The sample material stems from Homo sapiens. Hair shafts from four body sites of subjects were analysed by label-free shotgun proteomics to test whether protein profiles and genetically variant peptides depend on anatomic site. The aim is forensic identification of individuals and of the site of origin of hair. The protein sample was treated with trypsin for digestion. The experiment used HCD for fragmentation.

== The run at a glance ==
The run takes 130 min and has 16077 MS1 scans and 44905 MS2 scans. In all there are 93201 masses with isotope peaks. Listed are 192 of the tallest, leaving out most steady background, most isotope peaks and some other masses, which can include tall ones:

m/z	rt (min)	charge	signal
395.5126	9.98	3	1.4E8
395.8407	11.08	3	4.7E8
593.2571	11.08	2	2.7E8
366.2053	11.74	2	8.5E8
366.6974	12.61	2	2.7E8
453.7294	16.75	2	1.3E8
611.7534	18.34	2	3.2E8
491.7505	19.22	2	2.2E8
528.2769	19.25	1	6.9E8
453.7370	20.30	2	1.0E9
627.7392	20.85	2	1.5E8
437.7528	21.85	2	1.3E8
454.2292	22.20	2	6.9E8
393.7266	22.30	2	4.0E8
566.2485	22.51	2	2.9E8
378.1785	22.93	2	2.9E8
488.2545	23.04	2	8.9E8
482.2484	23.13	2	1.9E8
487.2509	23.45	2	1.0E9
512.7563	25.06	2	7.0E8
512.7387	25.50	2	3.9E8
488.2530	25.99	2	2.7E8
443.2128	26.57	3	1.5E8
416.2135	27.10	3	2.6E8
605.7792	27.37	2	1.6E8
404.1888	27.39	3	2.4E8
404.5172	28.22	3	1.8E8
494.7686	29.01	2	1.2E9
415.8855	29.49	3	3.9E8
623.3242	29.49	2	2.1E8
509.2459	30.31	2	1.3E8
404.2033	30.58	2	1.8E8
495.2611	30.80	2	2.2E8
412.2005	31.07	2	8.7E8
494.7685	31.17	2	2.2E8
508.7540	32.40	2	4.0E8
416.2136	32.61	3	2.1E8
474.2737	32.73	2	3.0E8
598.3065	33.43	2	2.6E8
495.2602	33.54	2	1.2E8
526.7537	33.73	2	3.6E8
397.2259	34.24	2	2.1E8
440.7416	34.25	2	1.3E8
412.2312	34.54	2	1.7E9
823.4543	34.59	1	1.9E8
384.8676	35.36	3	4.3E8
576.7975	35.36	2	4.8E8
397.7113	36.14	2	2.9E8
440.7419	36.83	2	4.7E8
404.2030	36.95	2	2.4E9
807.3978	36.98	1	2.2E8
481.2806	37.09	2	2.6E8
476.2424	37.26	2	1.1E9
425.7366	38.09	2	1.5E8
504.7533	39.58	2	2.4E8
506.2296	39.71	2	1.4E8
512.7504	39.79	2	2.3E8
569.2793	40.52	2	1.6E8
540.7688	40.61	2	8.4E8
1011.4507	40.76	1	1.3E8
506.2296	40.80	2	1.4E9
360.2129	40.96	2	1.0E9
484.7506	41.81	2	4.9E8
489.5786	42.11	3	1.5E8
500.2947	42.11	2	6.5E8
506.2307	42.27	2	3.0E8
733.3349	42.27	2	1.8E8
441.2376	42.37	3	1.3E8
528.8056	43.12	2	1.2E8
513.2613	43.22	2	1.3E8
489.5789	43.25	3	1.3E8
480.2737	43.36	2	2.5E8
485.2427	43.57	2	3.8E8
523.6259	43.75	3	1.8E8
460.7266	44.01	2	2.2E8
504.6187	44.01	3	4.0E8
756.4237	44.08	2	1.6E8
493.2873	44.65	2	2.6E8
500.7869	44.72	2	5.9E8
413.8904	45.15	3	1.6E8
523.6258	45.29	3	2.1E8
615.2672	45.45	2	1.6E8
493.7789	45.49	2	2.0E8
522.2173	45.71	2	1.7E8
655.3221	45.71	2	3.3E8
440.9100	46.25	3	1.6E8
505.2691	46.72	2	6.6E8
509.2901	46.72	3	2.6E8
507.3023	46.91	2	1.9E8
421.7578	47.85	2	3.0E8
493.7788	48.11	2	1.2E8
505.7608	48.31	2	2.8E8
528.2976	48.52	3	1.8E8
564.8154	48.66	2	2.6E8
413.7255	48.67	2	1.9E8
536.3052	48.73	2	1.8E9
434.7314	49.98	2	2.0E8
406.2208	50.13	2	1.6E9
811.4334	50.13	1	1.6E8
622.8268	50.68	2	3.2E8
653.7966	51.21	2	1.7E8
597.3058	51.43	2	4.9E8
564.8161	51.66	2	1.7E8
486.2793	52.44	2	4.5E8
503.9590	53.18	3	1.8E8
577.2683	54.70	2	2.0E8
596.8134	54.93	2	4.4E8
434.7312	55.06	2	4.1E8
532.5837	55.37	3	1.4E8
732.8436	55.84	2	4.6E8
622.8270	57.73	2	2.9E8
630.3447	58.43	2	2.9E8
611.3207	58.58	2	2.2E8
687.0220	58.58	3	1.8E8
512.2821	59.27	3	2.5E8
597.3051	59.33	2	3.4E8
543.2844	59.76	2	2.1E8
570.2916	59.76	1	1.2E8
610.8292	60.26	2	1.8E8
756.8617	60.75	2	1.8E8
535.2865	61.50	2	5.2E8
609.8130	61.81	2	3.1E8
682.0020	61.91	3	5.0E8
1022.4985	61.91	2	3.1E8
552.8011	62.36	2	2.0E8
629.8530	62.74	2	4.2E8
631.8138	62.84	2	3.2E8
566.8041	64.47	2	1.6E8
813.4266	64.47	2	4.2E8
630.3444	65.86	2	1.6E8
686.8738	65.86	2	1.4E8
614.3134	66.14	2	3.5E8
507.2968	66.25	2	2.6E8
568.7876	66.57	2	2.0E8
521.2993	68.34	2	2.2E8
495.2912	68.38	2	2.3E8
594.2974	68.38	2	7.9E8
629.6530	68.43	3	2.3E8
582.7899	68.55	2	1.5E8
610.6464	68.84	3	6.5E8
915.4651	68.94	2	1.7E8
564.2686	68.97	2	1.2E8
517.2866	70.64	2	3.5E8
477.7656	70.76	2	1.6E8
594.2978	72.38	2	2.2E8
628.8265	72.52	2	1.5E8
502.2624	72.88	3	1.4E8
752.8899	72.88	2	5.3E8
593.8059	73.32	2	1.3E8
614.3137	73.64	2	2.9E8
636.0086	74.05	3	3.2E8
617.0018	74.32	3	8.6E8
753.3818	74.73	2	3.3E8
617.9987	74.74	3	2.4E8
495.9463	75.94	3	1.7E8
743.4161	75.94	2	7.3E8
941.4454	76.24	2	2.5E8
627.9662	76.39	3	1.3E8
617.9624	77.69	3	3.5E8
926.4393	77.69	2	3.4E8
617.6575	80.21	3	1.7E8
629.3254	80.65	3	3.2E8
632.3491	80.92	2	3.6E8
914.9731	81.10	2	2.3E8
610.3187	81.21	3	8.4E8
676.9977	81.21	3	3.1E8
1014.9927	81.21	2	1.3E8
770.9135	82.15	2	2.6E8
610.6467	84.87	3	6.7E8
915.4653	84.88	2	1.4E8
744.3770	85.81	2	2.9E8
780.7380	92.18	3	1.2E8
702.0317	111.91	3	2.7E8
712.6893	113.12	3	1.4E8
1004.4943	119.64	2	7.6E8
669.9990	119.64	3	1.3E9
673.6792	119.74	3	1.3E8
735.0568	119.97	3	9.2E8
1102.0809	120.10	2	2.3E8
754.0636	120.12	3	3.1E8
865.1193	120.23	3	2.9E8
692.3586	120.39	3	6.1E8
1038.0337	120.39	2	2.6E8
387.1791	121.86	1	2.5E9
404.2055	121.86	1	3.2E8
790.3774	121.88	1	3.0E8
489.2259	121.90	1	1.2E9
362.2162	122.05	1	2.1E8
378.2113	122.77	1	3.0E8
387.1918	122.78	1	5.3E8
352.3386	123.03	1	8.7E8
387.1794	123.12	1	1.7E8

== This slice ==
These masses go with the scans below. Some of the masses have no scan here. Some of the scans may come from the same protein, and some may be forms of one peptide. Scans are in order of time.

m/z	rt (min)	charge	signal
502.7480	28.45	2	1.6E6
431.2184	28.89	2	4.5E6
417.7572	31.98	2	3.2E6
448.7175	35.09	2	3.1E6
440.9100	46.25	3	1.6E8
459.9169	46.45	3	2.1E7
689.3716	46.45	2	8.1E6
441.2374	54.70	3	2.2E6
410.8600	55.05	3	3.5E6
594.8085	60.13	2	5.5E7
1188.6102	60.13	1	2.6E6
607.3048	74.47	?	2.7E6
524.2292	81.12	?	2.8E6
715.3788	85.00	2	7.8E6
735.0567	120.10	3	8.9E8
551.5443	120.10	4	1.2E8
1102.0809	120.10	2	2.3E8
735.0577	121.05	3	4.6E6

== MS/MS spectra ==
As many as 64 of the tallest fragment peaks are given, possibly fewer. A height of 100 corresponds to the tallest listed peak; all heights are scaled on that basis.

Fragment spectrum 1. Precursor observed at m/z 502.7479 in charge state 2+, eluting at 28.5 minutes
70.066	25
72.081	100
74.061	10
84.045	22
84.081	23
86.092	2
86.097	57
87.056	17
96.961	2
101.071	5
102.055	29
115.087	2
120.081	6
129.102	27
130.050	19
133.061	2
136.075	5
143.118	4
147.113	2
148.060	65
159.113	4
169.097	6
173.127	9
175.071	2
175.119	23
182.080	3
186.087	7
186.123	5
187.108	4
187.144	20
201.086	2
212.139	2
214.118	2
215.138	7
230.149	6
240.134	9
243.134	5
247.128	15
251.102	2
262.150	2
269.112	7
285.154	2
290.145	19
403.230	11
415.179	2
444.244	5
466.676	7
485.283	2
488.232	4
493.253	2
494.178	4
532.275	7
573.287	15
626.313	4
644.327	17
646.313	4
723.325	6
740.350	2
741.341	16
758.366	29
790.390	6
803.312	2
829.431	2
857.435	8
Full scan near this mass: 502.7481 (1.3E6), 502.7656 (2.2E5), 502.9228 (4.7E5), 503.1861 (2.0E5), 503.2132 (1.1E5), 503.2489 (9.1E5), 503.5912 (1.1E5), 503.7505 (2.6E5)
Annotated peaks: y1 (148.060) | y2 (247.128) | b4 (444.244) | b5 (573.287) | b6 (644.327) | b7 (758.366) | b8 (857.435) | y1-H2O (130.050) | y4-NH3 (415.179) | b6-H2O (626.313) | b7-H2O (740.350) | b7-NH3 (741.341) | internal-AN (186.087) | internal-NV-CO (186.123) | internal-EA (201.086) | internal-NV (214.118) | internal-LE-CO (215.138) | internal-LE (243.134) | internal-ANV (285.154) | immonium V (72.081) | immonium E-H2O (84.045) | immonium K-NH3 (84.081) | immonium L/I (86.097) | immonium N (87.056) | immonium E (102.055)
Shortlist:
- KSDLEANVE	almost certain, 99%

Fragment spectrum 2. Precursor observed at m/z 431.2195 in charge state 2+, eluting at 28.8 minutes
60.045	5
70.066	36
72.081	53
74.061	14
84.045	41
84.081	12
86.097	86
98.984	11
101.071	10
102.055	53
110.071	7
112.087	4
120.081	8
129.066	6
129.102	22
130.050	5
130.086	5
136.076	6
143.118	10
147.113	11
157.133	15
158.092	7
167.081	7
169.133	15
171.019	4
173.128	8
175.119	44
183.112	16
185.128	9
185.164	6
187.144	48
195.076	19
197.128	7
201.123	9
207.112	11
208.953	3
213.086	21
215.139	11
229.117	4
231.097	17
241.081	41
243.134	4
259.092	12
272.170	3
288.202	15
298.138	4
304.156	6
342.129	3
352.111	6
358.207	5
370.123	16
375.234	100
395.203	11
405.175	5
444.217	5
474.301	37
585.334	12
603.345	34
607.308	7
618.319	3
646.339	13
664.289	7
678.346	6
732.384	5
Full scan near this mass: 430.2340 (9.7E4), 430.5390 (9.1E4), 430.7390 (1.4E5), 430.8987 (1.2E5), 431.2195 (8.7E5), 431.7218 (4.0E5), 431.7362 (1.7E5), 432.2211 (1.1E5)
Annotated peaks: y1 (175.119) | y2 (288.202) | y3 (375.234) | y4 (474.301) | y5 (603.345) | y6 (732.384) | b2 (259.092) | y1-NH3 (158.092) | y3-NH3 (358.207) | y5-H2O (585.334) | b2-H2O (241.081) | b3-H2O (370.123) | a1 (102.055) | a2 (231.097) | internal-SL-CO (173.128) | internal-SL-H2O (183.112) | internal-SL (201.123) | internal-EV (229.117) | immonium S (60.045) | immonium V (72.081) | immonium E-H2O (84.045) | immonium L/I (86.097) | immonium R-NH3 (112.087)
Shortlist:
- EEEVSLR	almost certain, 99%

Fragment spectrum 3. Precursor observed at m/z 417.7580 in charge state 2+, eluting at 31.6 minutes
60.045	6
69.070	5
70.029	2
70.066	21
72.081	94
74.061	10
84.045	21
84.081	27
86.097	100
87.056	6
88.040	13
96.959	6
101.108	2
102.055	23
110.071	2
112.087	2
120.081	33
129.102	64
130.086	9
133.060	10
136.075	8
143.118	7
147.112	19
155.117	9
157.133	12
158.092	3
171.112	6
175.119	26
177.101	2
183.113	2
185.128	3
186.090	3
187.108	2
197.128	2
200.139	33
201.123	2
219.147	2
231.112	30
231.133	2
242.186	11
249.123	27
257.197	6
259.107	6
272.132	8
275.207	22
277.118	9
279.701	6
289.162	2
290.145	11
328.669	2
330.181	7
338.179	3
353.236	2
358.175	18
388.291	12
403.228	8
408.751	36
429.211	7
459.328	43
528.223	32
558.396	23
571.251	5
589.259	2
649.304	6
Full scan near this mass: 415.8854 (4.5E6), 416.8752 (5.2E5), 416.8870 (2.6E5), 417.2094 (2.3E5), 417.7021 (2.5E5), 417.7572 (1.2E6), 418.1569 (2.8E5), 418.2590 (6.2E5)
Annotated peaks: y1 (147.112) | y2 (275.207) | y3 (388.291) | y4 (459.328) | y5 (558.396) | y5 2+ (279.701) | y6 2+ (353.236) | b2 (277.118) | y1-H2O (129.102) | y1-NH3 (130.086) | y2-H2O (257.197) | b2-H2O (259.107) | b3-H2O (358.175) | b4-H2O (429.211) | a1 (102.055) | a2 (249.123) | p-H2O 2+ (408.751) | internal-VA-CO (143.118) | internal-AL-CO (157.133) | internal-VA (171.112) | internal-AL (185.128) | internal-LK (242.186) | immonium V (72.081) | immonium E-H2O (84.045) | immonium K-NH3 (84.081) | immonium L/I (86.097) | immonium K (101.108) | immonium F (120.081)
Shortlist:
- EFVALKK	almost certain, 99%

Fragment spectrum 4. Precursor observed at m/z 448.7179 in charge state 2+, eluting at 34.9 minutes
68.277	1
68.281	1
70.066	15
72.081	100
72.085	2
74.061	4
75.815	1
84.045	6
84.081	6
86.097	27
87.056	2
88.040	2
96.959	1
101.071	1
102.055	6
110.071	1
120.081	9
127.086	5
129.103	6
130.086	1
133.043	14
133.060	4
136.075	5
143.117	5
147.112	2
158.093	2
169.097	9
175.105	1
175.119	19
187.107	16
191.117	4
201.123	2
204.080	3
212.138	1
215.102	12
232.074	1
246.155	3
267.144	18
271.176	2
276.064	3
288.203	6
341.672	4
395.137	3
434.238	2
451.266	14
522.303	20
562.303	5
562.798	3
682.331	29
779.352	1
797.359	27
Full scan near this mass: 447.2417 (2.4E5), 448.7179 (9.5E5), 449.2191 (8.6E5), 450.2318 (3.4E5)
Annotated peaks: y1 (175.119) | y2 (288.203) | y3 (451.266) | y4 (522.303) | y5 (682.331) | y5 2+ (341.672) | y6 (797.359) | b2 (215.102) | y1-NH3 (158.093) | y2-NH3 (271.176) | y3-NH3 (434.238) | y6-H2O (779.352) | a2 (187.107) | internal-C(cam)A-CO (204.080) | internal-C(cam)A (232.074) | internal-DC(cam) (276.064) | internal-C(cam)AY (395.137) | immonium V (72.081) | immonium L/I (86.097) | immonium D (88.040) | immonium C(cam) (133.043) | immonium Y (136.075)
Shortlist:
- VDC(cam)AYLR	almost certain, 99%

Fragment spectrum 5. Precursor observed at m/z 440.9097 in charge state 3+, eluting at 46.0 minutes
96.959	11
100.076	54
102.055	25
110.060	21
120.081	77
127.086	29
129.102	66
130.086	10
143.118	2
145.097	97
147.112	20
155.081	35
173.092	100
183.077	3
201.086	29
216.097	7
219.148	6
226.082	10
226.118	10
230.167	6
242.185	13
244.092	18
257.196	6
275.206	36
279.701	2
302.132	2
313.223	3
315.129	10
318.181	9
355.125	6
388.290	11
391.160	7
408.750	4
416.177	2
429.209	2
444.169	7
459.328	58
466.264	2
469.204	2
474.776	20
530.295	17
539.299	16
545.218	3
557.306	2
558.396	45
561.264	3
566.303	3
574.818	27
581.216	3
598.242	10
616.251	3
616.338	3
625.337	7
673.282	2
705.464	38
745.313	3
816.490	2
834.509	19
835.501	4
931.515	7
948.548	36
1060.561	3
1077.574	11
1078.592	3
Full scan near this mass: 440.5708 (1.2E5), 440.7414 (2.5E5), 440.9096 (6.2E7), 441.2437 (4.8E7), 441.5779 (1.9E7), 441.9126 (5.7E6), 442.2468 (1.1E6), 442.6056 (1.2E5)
Relative to scan 3, the neutral mass is about 486.21 Da heavier. The peaks in common include scan 3's y1, y2, y3, y4, y5 and y5 2+.
Annotated peaks: y1 (147.112) | y2 (275.206) | y3 (388.290) | y4 (459.328) | y4 2+ (230.167) | y5 (558.396) | y5 2+ (279.701) | y6 (705.464) | y7 (834.509) | y8 (948.548) | y8 2+ (474.776) | y9 2+ (539.299) | y10 2+ (574.818) | y11 2+ (625.337) | b2 (173.092) | b6 (616.251) | y1-H2O (129.102) | y1-NH3 (130.086) | y2-H2O (257.196) | y7-H2O (816.490) | y7-H2O 2+ (408.750) | y8-NH3 (931.515) | y8-NH3 2+ (466.264) | y9-NH3 (1060.561) | y9-H2O 2+ (530.295) | y10-NH3 2+ (566.303) | y11-H2O 2+ (616.338) | b2-H2O (155.081) | b3-H2O (226.118) | b5-H2O (469.204) | b6-H2O (598.242) | b7-H2O (745.313) | a2 (145.097) | internal-AE-H2O (183.077) | internal-AE (201.086) | internal-EN-CO (216.097) | internal-EN-H2O (226.082) | internal-LK (242.185) | internal-EN (244.092) | internal-TAE (302.132) | internal-ALK (313.223) | internal-AEN (315.129) | internal-FVA (318.181) | internal-NEF (391.160) | internal-TAEN (416.177) | internal-AENE (444.169) | immonium E (102.055) | immonium F (120.081)
Shortlist:
- ATAENEFVALKK	highly likely, 95%

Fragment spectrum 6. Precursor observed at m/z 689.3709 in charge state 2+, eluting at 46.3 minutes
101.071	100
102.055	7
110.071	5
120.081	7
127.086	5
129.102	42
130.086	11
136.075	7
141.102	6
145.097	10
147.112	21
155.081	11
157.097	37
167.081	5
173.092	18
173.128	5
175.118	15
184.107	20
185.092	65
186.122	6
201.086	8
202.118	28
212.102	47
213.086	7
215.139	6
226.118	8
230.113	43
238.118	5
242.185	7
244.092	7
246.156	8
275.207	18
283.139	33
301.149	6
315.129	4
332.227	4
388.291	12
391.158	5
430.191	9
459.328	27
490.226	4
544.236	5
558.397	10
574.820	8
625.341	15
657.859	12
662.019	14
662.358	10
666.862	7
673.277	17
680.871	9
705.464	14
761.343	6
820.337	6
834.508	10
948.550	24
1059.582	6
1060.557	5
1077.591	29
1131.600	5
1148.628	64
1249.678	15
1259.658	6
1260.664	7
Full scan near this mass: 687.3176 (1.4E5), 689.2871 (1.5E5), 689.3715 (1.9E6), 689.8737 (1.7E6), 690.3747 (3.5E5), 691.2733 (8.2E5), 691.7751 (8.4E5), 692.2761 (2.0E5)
Against scan 5, the neutral mass is about 57.02 Da heavier. The peaks in common include scan 5's y3, y4, y5, y6, y7, y8, y10 2+ and y11 2+. Moved by the same mass: scan 5's b2 to 230.113, b6 to 673.277.
Annotated peaks: y1 (147.112) | y2 (275.207) | y3 (388.291) | y4 (459.328) | y5 (558.397) | y6 (705.464) | y7 (834.508) | y8 (948.550) | y9 (1077.591) | y10 (1148.628) | y10 2+ (574.820) | y11 (1249.678) | y11 2+ (625.341) | b2 (230.113) | b3 (301.149) | b4 (430.191) | b5 (544.236) | b6 (673.277) | b7 (820.337) | y1-H2O (129.102) | y1-NH3 (130.086) | y9-H2O (1059.582) | y9-NH3 (1060.557) | y10-NH3 (1131.600) | b2-H2O (212.102) | b3-H2O (283.139) | a1 (101.071) | a2 (202.118) | internal-TA-CO (145.097) | internal-TA-H2O (155.081) | internal-TA (173.092) | internal-AE (201.086) | internal-LK (242.185) | internal-EN (244.092) | internal-AEN (315.129) | internal-NEF (391.158) | internal-NEFV (490.226) | immonium E (102.055) | immonium F (120.081)
Shortlist:
- (cam)-ATAENEFVALKK	highly likely, 85%
- none of these	less likely, 15%

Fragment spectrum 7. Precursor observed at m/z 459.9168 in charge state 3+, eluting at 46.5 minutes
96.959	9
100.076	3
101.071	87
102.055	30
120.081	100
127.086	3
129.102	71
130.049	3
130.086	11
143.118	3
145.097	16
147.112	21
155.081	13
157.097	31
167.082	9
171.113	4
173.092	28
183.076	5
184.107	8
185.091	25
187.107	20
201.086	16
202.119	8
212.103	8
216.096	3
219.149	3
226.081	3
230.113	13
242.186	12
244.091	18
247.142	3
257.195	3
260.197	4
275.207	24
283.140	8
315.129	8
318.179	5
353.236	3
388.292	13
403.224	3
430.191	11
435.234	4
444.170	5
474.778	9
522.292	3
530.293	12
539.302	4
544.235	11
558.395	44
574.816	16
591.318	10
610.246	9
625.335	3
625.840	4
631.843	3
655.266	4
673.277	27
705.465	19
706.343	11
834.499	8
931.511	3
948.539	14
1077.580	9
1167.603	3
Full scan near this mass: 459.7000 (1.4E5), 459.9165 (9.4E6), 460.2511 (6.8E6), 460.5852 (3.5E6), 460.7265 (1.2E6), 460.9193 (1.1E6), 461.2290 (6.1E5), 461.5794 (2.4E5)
Same neutral mass as scan 6, in a different charge state and at about the same time. Shared peaks include that scan's y3, y5, y6, y7, y8, y9, y10 2+ and y11 2+.
Annotated peaks: y1 (147.112) | y2 (275.207) | y3 (388.292) | y5 (558.395) | y6 (705.465) | y6 2+ (353.236) | y7 (834.499) | y8 (948.539) | y8 2+ (474.778) | y9 (1077.580) | y9 2+ (539.302) | y10 2+ (574.816) | y11 2+ (625.335) | b2 (230.113) | b4 (430.191) | b5 (544.235) | b6 (673.277) | y1-H2O (129.102) | y1-NH3 (130.086) | y2-H2O (257.195) | y9-H2O 2+ (530.293) | b2-H2O (212.103) | b3-H2O (283.140) | b6-H2O (655.266) | a1 (101.071) | a2 (202.119) | internal-VA-CO (143.118) | internal-TA-CO (145.097) | internal-TA-H2O (155.081) | internal-VA (171.113) | internal-TA (173.092) | internal-AE-H2O (183.076) | internal-AE (201.086) | internal-EN-CO (216.096) | internal-FV-CO (219.149) | internal-EN-H2O (226.081) | internal-LK (242.186) | internal-EN (244.091) | internal-FV (247.142) | internal-AEN (315.129) | internal-FVA (318.179) | internal-AENE (444.170) | immonium E (102.055) | immonium F (120.081) | y11 2+ 13C (625.840)
Shortlist:
- (cam)-ATAENEFVALKK	highly likely, 90%

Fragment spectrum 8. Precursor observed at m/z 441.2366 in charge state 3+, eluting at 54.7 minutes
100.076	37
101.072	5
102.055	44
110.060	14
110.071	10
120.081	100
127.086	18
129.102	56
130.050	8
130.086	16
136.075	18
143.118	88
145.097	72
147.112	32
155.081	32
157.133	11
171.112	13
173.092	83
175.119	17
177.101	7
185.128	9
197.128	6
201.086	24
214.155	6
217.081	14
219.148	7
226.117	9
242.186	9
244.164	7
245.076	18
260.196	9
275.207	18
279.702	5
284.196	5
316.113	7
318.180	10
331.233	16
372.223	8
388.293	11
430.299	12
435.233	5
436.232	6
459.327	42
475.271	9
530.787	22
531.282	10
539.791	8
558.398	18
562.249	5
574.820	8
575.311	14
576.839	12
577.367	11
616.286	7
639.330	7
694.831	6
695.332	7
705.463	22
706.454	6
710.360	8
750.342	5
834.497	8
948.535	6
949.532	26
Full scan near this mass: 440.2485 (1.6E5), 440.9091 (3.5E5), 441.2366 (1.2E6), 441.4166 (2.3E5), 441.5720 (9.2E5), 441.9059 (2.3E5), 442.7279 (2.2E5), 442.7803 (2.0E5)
Compared with scan 5, the neutral mass is about 0.98 Da heavier. Recurring here: scan 5's b2, y1, y2, y3, y4, y5, y5 2+ and y6. Shifted by that mass, divided by the ion's charge: that scan's y8 to 949.532, y8 2+ to 475.271, y9 2+ to 539.791, y10 2+ to 575.311.
Annotated peaks: y1 (147.112) | y2 (275.207) | y3 (388.293) | y4 (459.327) | y5 (558.398) | y5 2+ (279.702) | y6 (705.463) | y8 (949.532) | y8 2+ (475.271) | y9 2+ (539.791) | y10 2+ (575.311) | b2 (173.092) | y1-H2O (129.102) | y1-NH3 (130.086) | y9-H2O 2+ (530.787) | y9-NH3 2+ (531.282) | b2-H2O (155.081) | b3-H2O (226.117) | a2 (145.097) | p-H2O 3+ (435.233) | internal-VA-CO (143.118) | internal-AL-CO (157.133) | internal-VA (171.112) | internal-AL (185.128) | internal-AE (201.086) | internal-EN(deam)-CO (217.081) | internal-LK (242.186) | internal-EN(deam) (245.076) | internal-VAL (284.196) | internal-AEN(deam) (316.113) | internal-FVA (318.180) | immonium E (102.055) | immonium F (120.081)
Shortlist:
- ATAEN(deam)EFVALKK	almost certain, 98%

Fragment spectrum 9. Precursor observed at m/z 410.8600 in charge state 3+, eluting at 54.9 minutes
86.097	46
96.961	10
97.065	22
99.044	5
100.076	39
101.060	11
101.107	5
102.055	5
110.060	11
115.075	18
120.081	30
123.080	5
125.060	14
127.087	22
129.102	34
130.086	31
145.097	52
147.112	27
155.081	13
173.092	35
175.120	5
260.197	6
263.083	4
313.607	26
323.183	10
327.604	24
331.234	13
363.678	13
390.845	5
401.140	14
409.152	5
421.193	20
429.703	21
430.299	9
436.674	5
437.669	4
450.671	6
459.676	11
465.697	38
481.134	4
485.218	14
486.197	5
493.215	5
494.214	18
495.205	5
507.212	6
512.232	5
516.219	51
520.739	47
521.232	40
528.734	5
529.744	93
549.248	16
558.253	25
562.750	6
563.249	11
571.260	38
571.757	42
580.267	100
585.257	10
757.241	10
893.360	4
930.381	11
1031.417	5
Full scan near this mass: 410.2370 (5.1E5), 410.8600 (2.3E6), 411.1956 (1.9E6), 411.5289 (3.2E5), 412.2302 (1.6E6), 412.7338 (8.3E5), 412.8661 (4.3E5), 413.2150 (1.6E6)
Against scan 5, the neutral mass is about 90.15 Da lighter. The peaks in common include scan 5's b2 and y1. Moved by the same mass, divided by the ion's charge: that scan's y8 2+ to 429.703 (y7 2+ here), y10 2+ to 529.744 (y9 2+ here), y11 2+ to 580.267 (y10 2+ here).
Annotated peaks: y1 (147.112) | y2 (260.197) | y3 (331.234) | y4 (430.299) | y7 2+ (429.703) | y9 2+ (529.744) | y10 2+ (580.267) | b2 (173.092) | y1-H2O (129.102) | y1-NH3 (130.086) | y6-H2O 2+ (363.678) | y7-NH3 2+ (421.193) | y8-H2O 2+ (485.218) | y9-H2O 2+ (520.739) | y9-NH3 2+ (521.232) | y10-H2O 2+ (571.260) | y10-NH3 2+ (571.757) | b2-H2O (155.081) | a2 (145.097) | immonium L/I (86.097) | immonium K (101.107) | immonium E (102.055) | immonium F (120.081)
Shortlist:
- ATAENEFVALK + a calcium ion in place of two protons (+37.947 Da) (site open)	highly likely, 90%

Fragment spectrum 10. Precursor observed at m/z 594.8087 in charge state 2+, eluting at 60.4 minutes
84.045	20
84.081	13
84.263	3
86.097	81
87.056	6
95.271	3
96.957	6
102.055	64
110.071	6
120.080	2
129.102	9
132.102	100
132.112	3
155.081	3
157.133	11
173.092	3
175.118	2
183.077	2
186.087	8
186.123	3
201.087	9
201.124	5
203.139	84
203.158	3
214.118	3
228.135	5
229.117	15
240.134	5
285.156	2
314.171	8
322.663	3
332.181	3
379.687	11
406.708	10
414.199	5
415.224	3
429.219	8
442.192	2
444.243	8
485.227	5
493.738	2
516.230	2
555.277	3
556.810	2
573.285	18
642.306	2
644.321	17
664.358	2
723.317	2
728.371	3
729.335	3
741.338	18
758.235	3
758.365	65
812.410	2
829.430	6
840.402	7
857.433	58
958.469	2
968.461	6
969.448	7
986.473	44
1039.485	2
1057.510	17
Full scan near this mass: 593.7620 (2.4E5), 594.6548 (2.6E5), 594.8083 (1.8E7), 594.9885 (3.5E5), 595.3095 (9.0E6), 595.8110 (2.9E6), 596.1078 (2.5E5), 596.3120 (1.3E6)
Against scan 1, the neutral mass is about 184.12 Da heavier. Recurring here: that scan's b4, b5, b6, b7 and b8. Shifted by that mass: scan 1's y1 to 332.181 (y3 here).
Annotated peaks: y1 (132.102) | y2 (203.139) | y3 (332.181) | b4 (444.243) | b5 (573.285) | b6 (644.321) | b6 2+ (322.663) | b7 (758.365) | b7 2+ (379.687) | b8 (857.433) | b8 2+ (429.219) | b9 (986.473) | b9 2+ (493.738) | b10 (1057.510) | y3-H2O (314.171) | b5-H2O (555.277) | b7-NH3 (741.338) | b8-NH3 (840.402) | b9-H2O (968.461) | b9-NH3 (969.448) | b9-NH3 2+ (485.227) | internal-EA-CO (173.092) | internal-EA-H2O (183.077) | internal-AN (186.087) | internal-NV-CO (186.123) | internal-EA (201.087) | internal-DL-CO (201.124) | internal-NV (214.118) | internal-DL (229.117) | internal-ANV (285.156) | internal-EANV (414.199) | immonium E-H2O (84.045) | immonium K-NH3 (84.081) | immonium L/I (86.097) | immonium N (87.056) | immonium E (102.055)
Shortlist:
- KSDLEANVEAL	almost certain, 99%

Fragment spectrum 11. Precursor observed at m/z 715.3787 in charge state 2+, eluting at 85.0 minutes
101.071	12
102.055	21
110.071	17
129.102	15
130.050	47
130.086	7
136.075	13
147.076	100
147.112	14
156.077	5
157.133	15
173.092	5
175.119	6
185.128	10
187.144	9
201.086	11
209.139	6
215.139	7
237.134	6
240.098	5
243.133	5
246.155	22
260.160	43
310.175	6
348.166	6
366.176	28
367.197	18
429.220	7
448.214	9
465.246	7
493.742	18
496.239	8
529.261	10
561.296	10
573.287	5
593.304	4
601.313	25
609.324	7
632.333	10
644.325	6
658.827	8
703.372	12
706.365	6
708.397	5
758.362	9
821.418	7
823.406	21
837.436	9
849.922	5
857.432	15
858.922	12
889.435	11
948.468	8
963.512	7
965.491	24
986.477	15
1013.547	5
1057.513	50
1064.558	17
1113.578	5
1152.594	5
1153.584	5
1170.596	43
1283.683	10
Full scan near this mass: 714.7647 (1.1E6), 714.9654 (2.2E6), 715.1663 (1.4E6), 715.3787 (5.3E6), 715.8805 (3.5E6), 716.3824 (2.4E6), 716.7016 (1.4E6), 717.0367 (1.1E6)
Relative to scan 10, this peptide measures about 241.14 Da heavier. Shared peaks include scan 10's b5, b6, b7, b8, b8 2+, b9, b9 2+ and b10.
Annotated peaks: y1 (147.076) | y2 (260.160) | b5 (573.287) | b6 (644.325) | b7 (758.362) | b8 (857.432) | b8 2+ (429.220) | b9 (986.477) | b9 2+ (493.742) | b10 (1057.513) | b10 2+ (529.261) | b11 (1170.596) | b12 (1283.683) | y1-NH3 (130.050) | y2-NH3 (243.133) | b11-H2O (1152.594) | internal-AL-CO (157.133) | internal-EA-CO (173.092) | internal-AL (185.128) | internal-EA (201.086) | immonium Q (101.071) | immonium E (102.055)
Shortlist:
- KSDLEANVEALIQ	almost certain, 99%

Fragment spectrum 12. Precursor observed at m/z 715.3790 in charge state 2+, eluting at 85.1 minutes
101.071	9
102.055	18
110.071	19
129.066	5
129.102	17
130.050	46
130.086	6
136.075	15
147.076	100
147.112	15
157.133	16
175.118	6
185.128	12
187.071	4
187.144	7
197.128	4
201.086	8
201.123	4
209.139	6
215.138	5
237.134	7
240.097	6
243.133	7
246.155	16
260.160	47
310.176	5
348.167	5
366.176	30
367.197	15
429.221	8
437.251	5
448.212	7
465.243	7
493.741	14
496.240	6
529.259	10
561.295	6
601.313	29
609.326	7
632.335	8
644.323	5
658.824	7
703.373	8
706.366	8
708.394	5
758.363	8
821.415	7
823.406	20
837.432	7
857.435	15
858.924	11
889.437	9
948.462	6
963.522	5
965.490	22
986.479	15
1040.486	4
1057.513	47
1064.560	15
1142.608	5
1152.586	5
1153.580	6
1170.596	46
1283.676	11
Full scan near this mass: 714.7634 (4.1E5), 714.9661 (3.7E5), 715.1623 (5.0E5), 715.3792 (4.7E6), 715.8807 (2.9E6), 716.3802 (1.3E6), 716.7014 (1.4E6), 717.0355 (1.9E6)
The same precursor as scan 11 and at about the same time. Shared peaks include scan 11's b9, b9 2+, b10, b10 2+, b11, b12, y1 and y2.
Annotated peaks: y1 (147.076) | y2 (260.160) | b6 (644.323) | b7 (758.363) | b8 (857.435) | b8 2+ (429.221) | b9 (986.479) | b9 2+ (493.741) | b10 (1057.513) | b10 2+ (529.259) | b11 (1170.596) | b12 (1283.676) | y1-H2O (129.066) | y1-NH3 (130.050) | y2-NH3 (243.133) | b10-NH3 (1040.486) | b11-H2O (1152.586) | b11-NH3 (1153.580) | a11 (1142.608) | internal-AL-CO (157.133) | internal-AL (185.128) | internal-EA (201.086) | immonium Q (101.071) | immonium E (102.055)
Shortlist:
- KSDLEANVEALIQ	almost certain, 99%

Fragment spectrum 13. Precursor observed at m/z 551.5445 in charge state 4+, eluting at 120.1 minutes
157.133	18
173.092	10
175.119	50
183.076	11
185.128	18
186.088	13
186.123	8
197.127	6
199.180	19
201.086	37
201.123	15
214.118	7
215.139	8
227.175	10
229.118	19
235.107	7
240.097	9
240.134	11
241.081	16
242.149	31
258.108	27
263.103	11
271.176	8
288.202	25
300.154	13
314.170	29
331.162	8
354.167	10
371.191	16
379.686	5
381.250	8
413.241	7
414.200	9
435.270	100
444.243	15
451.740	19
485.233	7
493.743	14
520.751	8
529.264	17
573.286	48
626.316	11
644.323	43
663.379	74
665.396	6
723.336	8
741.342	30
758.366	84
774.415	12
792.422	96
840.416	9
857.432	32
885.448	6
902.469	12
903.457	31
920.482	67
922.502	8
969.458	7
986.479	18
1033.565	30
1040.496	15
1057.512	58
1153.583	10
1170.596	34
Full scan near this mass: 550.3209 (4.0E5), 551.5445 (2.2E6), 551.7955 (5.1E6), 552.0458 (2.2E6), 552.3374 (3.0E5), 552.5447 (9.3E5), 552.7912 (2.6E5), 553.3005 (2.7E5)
Relative to scan 12, the neutral mass is about 773.41 Da heavier. Shared peaks include that scan's b6, b7, b8, b9, b9 2+, b10, b10 2+ and b11. Shifted by that mass: that scan's y1 to 920.482 (y7 here), y2 to 1033.565 (y8 here).
Annotated peaks: y1 (175.119) | y2 (288.202) | y3 (435.270) | y5 (663.379) | y6 (792.422) | y7 (920.482) | y8 (1033.565) | b3 (331.162) | b4 (444.243) | b5 (573.286) | b6 (644.323) | b7 (758.366) | b7 2+ (379.686) | b8 (857.432) | b9 (986.479) | b9 2+ (493.743) | b10 (1057.512) | b10 2+ (529.264) | b11 (1170.596) | y2-NH3 (271.176) | y6-H2O (774.415) | y7-H2O (902.469) | y7-NH3 (903.457) | y7-H2O 2+ (451.740) | b6-H2O (626.316) | b7-NH3 (741.342) | b8-NH3 (840.416) | b9-NH3 (969.458) | b9-NH3 2+ (485.233) | b10-NH3 (1040.496) | b10-NH3 2+ (520.751) | internal-AL-CO (157.133) | internal-EA-CO (173.092) | internal-EA-H2O (183.076) | internal-AL (185.128) | internal-AN (186.088) | internal-NV-CO (186.123) | internal-LI-CO (199.180) | internal-EA (201.086) | internal-DL-CO (201.123) | internal-NV (214.118) | internal-LI (227.175) | internal-DL (229.118) | internal-DF-CO (235.107) | internal-QE-H2O (240.097) | internal-IQ (242.149) | internal-QE (258.108) | internal-DF (263.103) | internal-VEA (300.154) | internal-LEA (314.170) | internal-IQE (371.191) | internal-VEAL (413.241) | internal-EANV (414.200)
Shortlist:
- KSDLEANVEALIQEIDFLR	almost certain, 99%

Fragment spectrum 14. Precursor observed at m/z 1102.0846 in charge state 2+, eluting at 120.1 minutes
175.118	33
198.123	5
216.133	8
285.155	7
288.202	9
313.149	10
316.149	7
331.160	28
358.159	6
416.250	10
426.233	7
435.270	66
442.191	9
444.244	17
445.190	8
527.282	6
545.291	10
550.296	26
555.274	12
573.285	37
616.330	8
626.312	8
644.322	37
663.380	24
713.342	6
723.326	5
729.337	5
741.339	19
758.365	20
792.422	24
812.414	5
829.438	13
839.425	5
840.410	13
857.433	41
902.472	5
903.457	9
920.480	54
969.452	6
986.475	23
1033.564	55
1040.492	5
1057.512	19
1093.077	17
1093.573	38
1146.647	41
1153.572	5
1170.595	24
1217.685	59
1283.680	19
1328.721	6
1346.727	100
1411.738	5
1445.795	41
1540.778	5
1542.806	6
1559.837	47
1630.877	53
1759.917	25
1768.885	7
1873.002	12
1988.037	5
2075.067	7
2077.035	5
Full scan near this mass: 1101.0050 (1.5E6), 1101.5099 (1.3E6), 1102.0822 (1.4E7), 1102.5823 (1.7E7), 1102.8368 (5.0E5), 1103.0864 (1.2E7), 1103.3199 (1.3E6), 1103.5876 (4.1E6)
Same neutral mass as scan 13, in a different charge state and at about the same time. The peaks in common include scan 13's b11, y1, y2, y3, y5, y6, y7 and y8.
Annotated peaks: y1 (175.118) | y2 (288.202) | y3 (435.270) | y4 (550.296) | y5 (663.380) | y6 (792.422) | y7 (920.480) | y8 (1033.564) | y9 (1146.647) | y10 (1217.685) | y11 (1346.727) | y12 (1445.795) | y13 (1559.837) | y14 (1630.877) | y15 (1759.917) | y16 (1873.002) | y17 (1988.037) | y18 (2075.067) | b2 (216.133) | b3 (331.160) | b4 (444.244) | b5 (573.285) | b6 (644.322) | b7 (758.365) | b8 (857.433) | b9 (986.475) | b10 (1057.512) | b11 (1170.595) | b12 (1283.680) | b13 (1411.738) | b14 (1540.778) | b16 (1768.885) | y7-H2O (902.472) | y7-NH3 (903.457) | y11-H2O (1328.721) | y13-NH3 (1542.806) | b2-H2O (198.123) | b3-H2O (313.149) | b4-H2O (426.233) | b5-H2O (555.274) | b6-H2O (626.312) | b7-NH3 (741.339) | b8-H2O (839.425) | b8-NH3 (840.410) | b9-NH3 (969.452) | b10-NH3 (1040.492) | b11-NH3 (1153.572) | a4 (416.250) | a5 (545.291) | a6 (616.330) | a8 (829.438) | p-H2O 2+ (1093.077) | p-NH3 2+ (1093.573) | internal-ANV (285.155) | internal-SDL (316.149) | internal-DLE (358.159) | internal-SDLE (445.190)
Shortlist:
- KSDLEANVEALIQEIDFLR	almost certain, 99%

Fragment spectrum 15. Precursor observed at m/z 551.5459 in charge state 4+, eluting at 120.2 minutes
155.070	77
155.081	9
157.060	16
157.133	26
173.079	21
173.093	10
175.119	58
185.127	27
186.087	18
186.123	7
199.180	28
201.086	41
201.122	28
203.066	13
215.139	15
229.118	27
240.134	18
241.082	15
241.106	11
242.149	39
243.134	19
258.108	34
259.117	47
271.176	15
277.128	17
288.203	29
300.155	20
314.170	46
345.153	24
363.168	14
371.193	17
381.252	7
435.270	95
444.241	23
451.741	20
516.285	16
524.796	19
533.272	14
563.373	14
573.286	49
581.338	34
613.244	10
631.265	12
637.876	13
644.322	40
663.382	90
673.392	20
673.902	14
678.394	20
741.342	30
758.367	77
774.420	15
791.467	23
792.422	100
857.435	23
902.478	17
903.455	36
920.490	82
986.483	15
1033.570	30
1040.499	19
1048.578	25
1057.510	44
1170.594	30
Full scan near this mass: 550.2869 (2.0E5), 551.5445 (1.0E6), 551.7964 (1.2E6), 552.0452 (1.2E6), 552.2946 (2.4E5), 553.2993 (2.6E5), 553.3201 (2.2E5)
Same neutral mass as scan 14, in a different charge state and at about the same time. Shared peaks include that scan's b11, y1, y2, y3, y5, y6, y7 and y8.
Annotated peaks: y1 (175.119) | y2 (288.203) | y3 (435.270) | y5 (663.382) | y6 (792.422) | y7 (920.490) | y8 (1033.570) | b4 (444.241) | b5 (573.286) | b6 (644.322) | b7 (758.367) | b8 (857.435) | b9 (986.483) | b10 (1057.510) | b11 (1170.594) | y2-NH3 (271.176) | y4-NH3 (533.272) | y6-H2O (774.420) | y7-H2O (902.478) | y7-NH3 (903.455) | y7-H2O 2+ (451.741) | b7-NH3 (741.342) | b10-NH3 (1040.499) | internal-AL-CO (157.133) | internal-EA-CO (173.093) | internal-AL (185.127) | internal-AN (186.087) | internal-EA (201.086) | internal-DL-CO (201.122) | internal-SD (203.066) | internal-LE-CO (215.139) | internal-DL (229.118) | internal-IQ (242.149) | internal-LE (243.134) | internal-QE (258.108) | internal-VEA (300.155) | internal-LEA (314.170) | internal-IQE (371.193)
Shortlist:
- KSDLEANVEALIQEIDFLR	almost certain, 99%

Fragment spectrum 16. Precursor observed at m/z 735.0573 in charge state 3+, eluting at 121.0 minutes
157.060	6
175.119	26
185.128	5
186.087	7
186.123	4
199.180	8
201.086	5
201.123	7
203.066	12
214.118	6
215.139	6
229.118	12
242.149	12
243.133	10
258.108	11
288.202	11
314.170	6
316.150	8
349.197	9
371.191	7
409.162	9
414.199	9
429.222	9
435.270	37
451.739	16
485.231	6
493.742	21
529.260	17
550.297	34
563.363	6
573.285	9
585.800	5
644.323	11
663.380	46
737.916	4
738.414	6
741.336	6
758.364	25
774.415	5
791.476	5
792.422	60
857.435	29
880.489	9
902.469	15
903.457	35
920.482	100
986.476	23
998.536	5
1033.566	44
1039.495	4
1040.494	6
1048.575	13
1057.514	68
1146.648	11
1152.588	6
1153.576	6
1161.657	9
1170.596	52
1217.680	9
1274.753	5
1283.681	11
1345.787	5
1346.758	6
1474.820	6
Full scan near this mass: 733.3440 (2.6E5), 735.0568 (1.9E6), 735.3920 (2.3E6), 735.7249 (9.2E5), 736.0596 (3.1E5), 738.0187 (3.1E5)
The same neutral mass as scan 13, in a different charge state. Shared peaks include that scan's b11, y1, y2, y3, y5, y6, y7 and y8.
Annotated peaks: y1 (175.119) | y2 (288.202) | y3 (435.270) | y4 (550.297) | y5 (663.380) | y6 (792.422) | y7 (920.482) | y8 (1033.566) | y9 (1146.648) | y10 (1217.680) | b5 (573.285) | b6 (644.323) | b7 (758.364) | b8 (857.435) | b8 2+ (429.222) | b9 (986.476) | b9 2+ (493.742) | b10 (1057.514) | b10 2+ (529.260) | b11 (1170.596) | b11 2+ (585.800) | b12 (1283.681) | y6-H2O (774.415) | y7-H2O (902.469) | y7-NH3 (903.457) | y7-H2O 2+ (451.739) | b7-NH3 (741.336) | b9-NH3 2+ (485.231) | b10-H2O (1039.495) | b10-NH3 (1040.494) | b11-H2O (1152.588) | b11-NH3 (1153.576) | internal-AL (185.128) | internal-AN (186.087) | internal-NV-CO (186.123) | internal-EA (201.086) | internal-DL-CO (201.123) | internal-SD (203.066) | internal-NV (214.118) | internal-LE-CO (215.139) | internal-DL (229.118) | internal-IQ (242.149) | internal-LE (243.133) | internal-QE (258.108) | internal-LEA (314.170) | internal-SDL (316.150) | internal-IQE (371.191) | internal-EANV (414.199)
Shortlist:
- KSDLEANVEALIQEIDFLR	almost certain, 99%

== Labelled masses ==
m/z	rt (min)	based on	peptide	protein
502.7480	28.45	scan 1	KSDLEANVE	KRT86 (or a close relative)
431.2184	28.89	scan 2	EEEVSLR	KRT86 (or a close relative)
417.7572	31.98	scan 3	EFVALKK	KRT86 (or a close relative)
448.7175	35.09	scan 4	VDC(cam)AYLR	KRT86 (or a close relative)
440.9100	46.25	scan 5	ATAENEFVALKK	KRT86 (or a close relative)
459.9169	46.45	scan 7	(cam)-ATAENEFVALKK	KRT86 (or a close relative)
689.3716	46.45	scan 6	(cam)-ATAENEFVALKK	KRT86 (or a close relative)
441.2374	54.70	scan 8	ATAEN(deam)EFVALKK	KRT86 (or a close relative)
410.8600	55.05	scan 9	ATAENEFVALK plus a calcium ion in place of two protons (+37.947 Da), site not determined	KRT86 (or a close relative)
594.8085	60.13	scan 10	KSDLEANVEAL	KRT86 (or a close relative)
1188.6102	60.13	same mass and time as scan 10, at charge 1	KSDLEANVEAL	KRT86 (or a close relative)
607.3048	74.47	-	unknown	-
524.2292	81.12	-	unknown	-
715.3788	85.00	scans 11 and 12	KSDLEANVEALIQ	KRT86 (or a close relative)
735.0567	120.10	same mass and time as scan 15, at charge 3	KSDLEANVEALIQEIDFLR	KRT86 (or a close relative)
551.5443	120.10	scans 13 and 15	KSDLEANVEALIQEIDFLR	KRT86 (or a close relative)
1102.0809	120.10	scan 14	KSDLEANVEALIQEIDFLR	KRT86 (or a close relative)
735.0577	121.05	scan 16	KSDLEANVEALIQEIDFLR	KRT86 (or a close relative)

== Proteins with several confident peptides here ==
- Scans 1, 2, 3, 4, 5, 6, 7, 8, 9, 10, 11, 12, 13, 14, 15 and 16: 9 peptides of Keratin, type II cuticular Hb6 (KRT86, O43790). These scans cover residues 195-213 and 215-240 of its 486 residues. Each could also come from a close relative.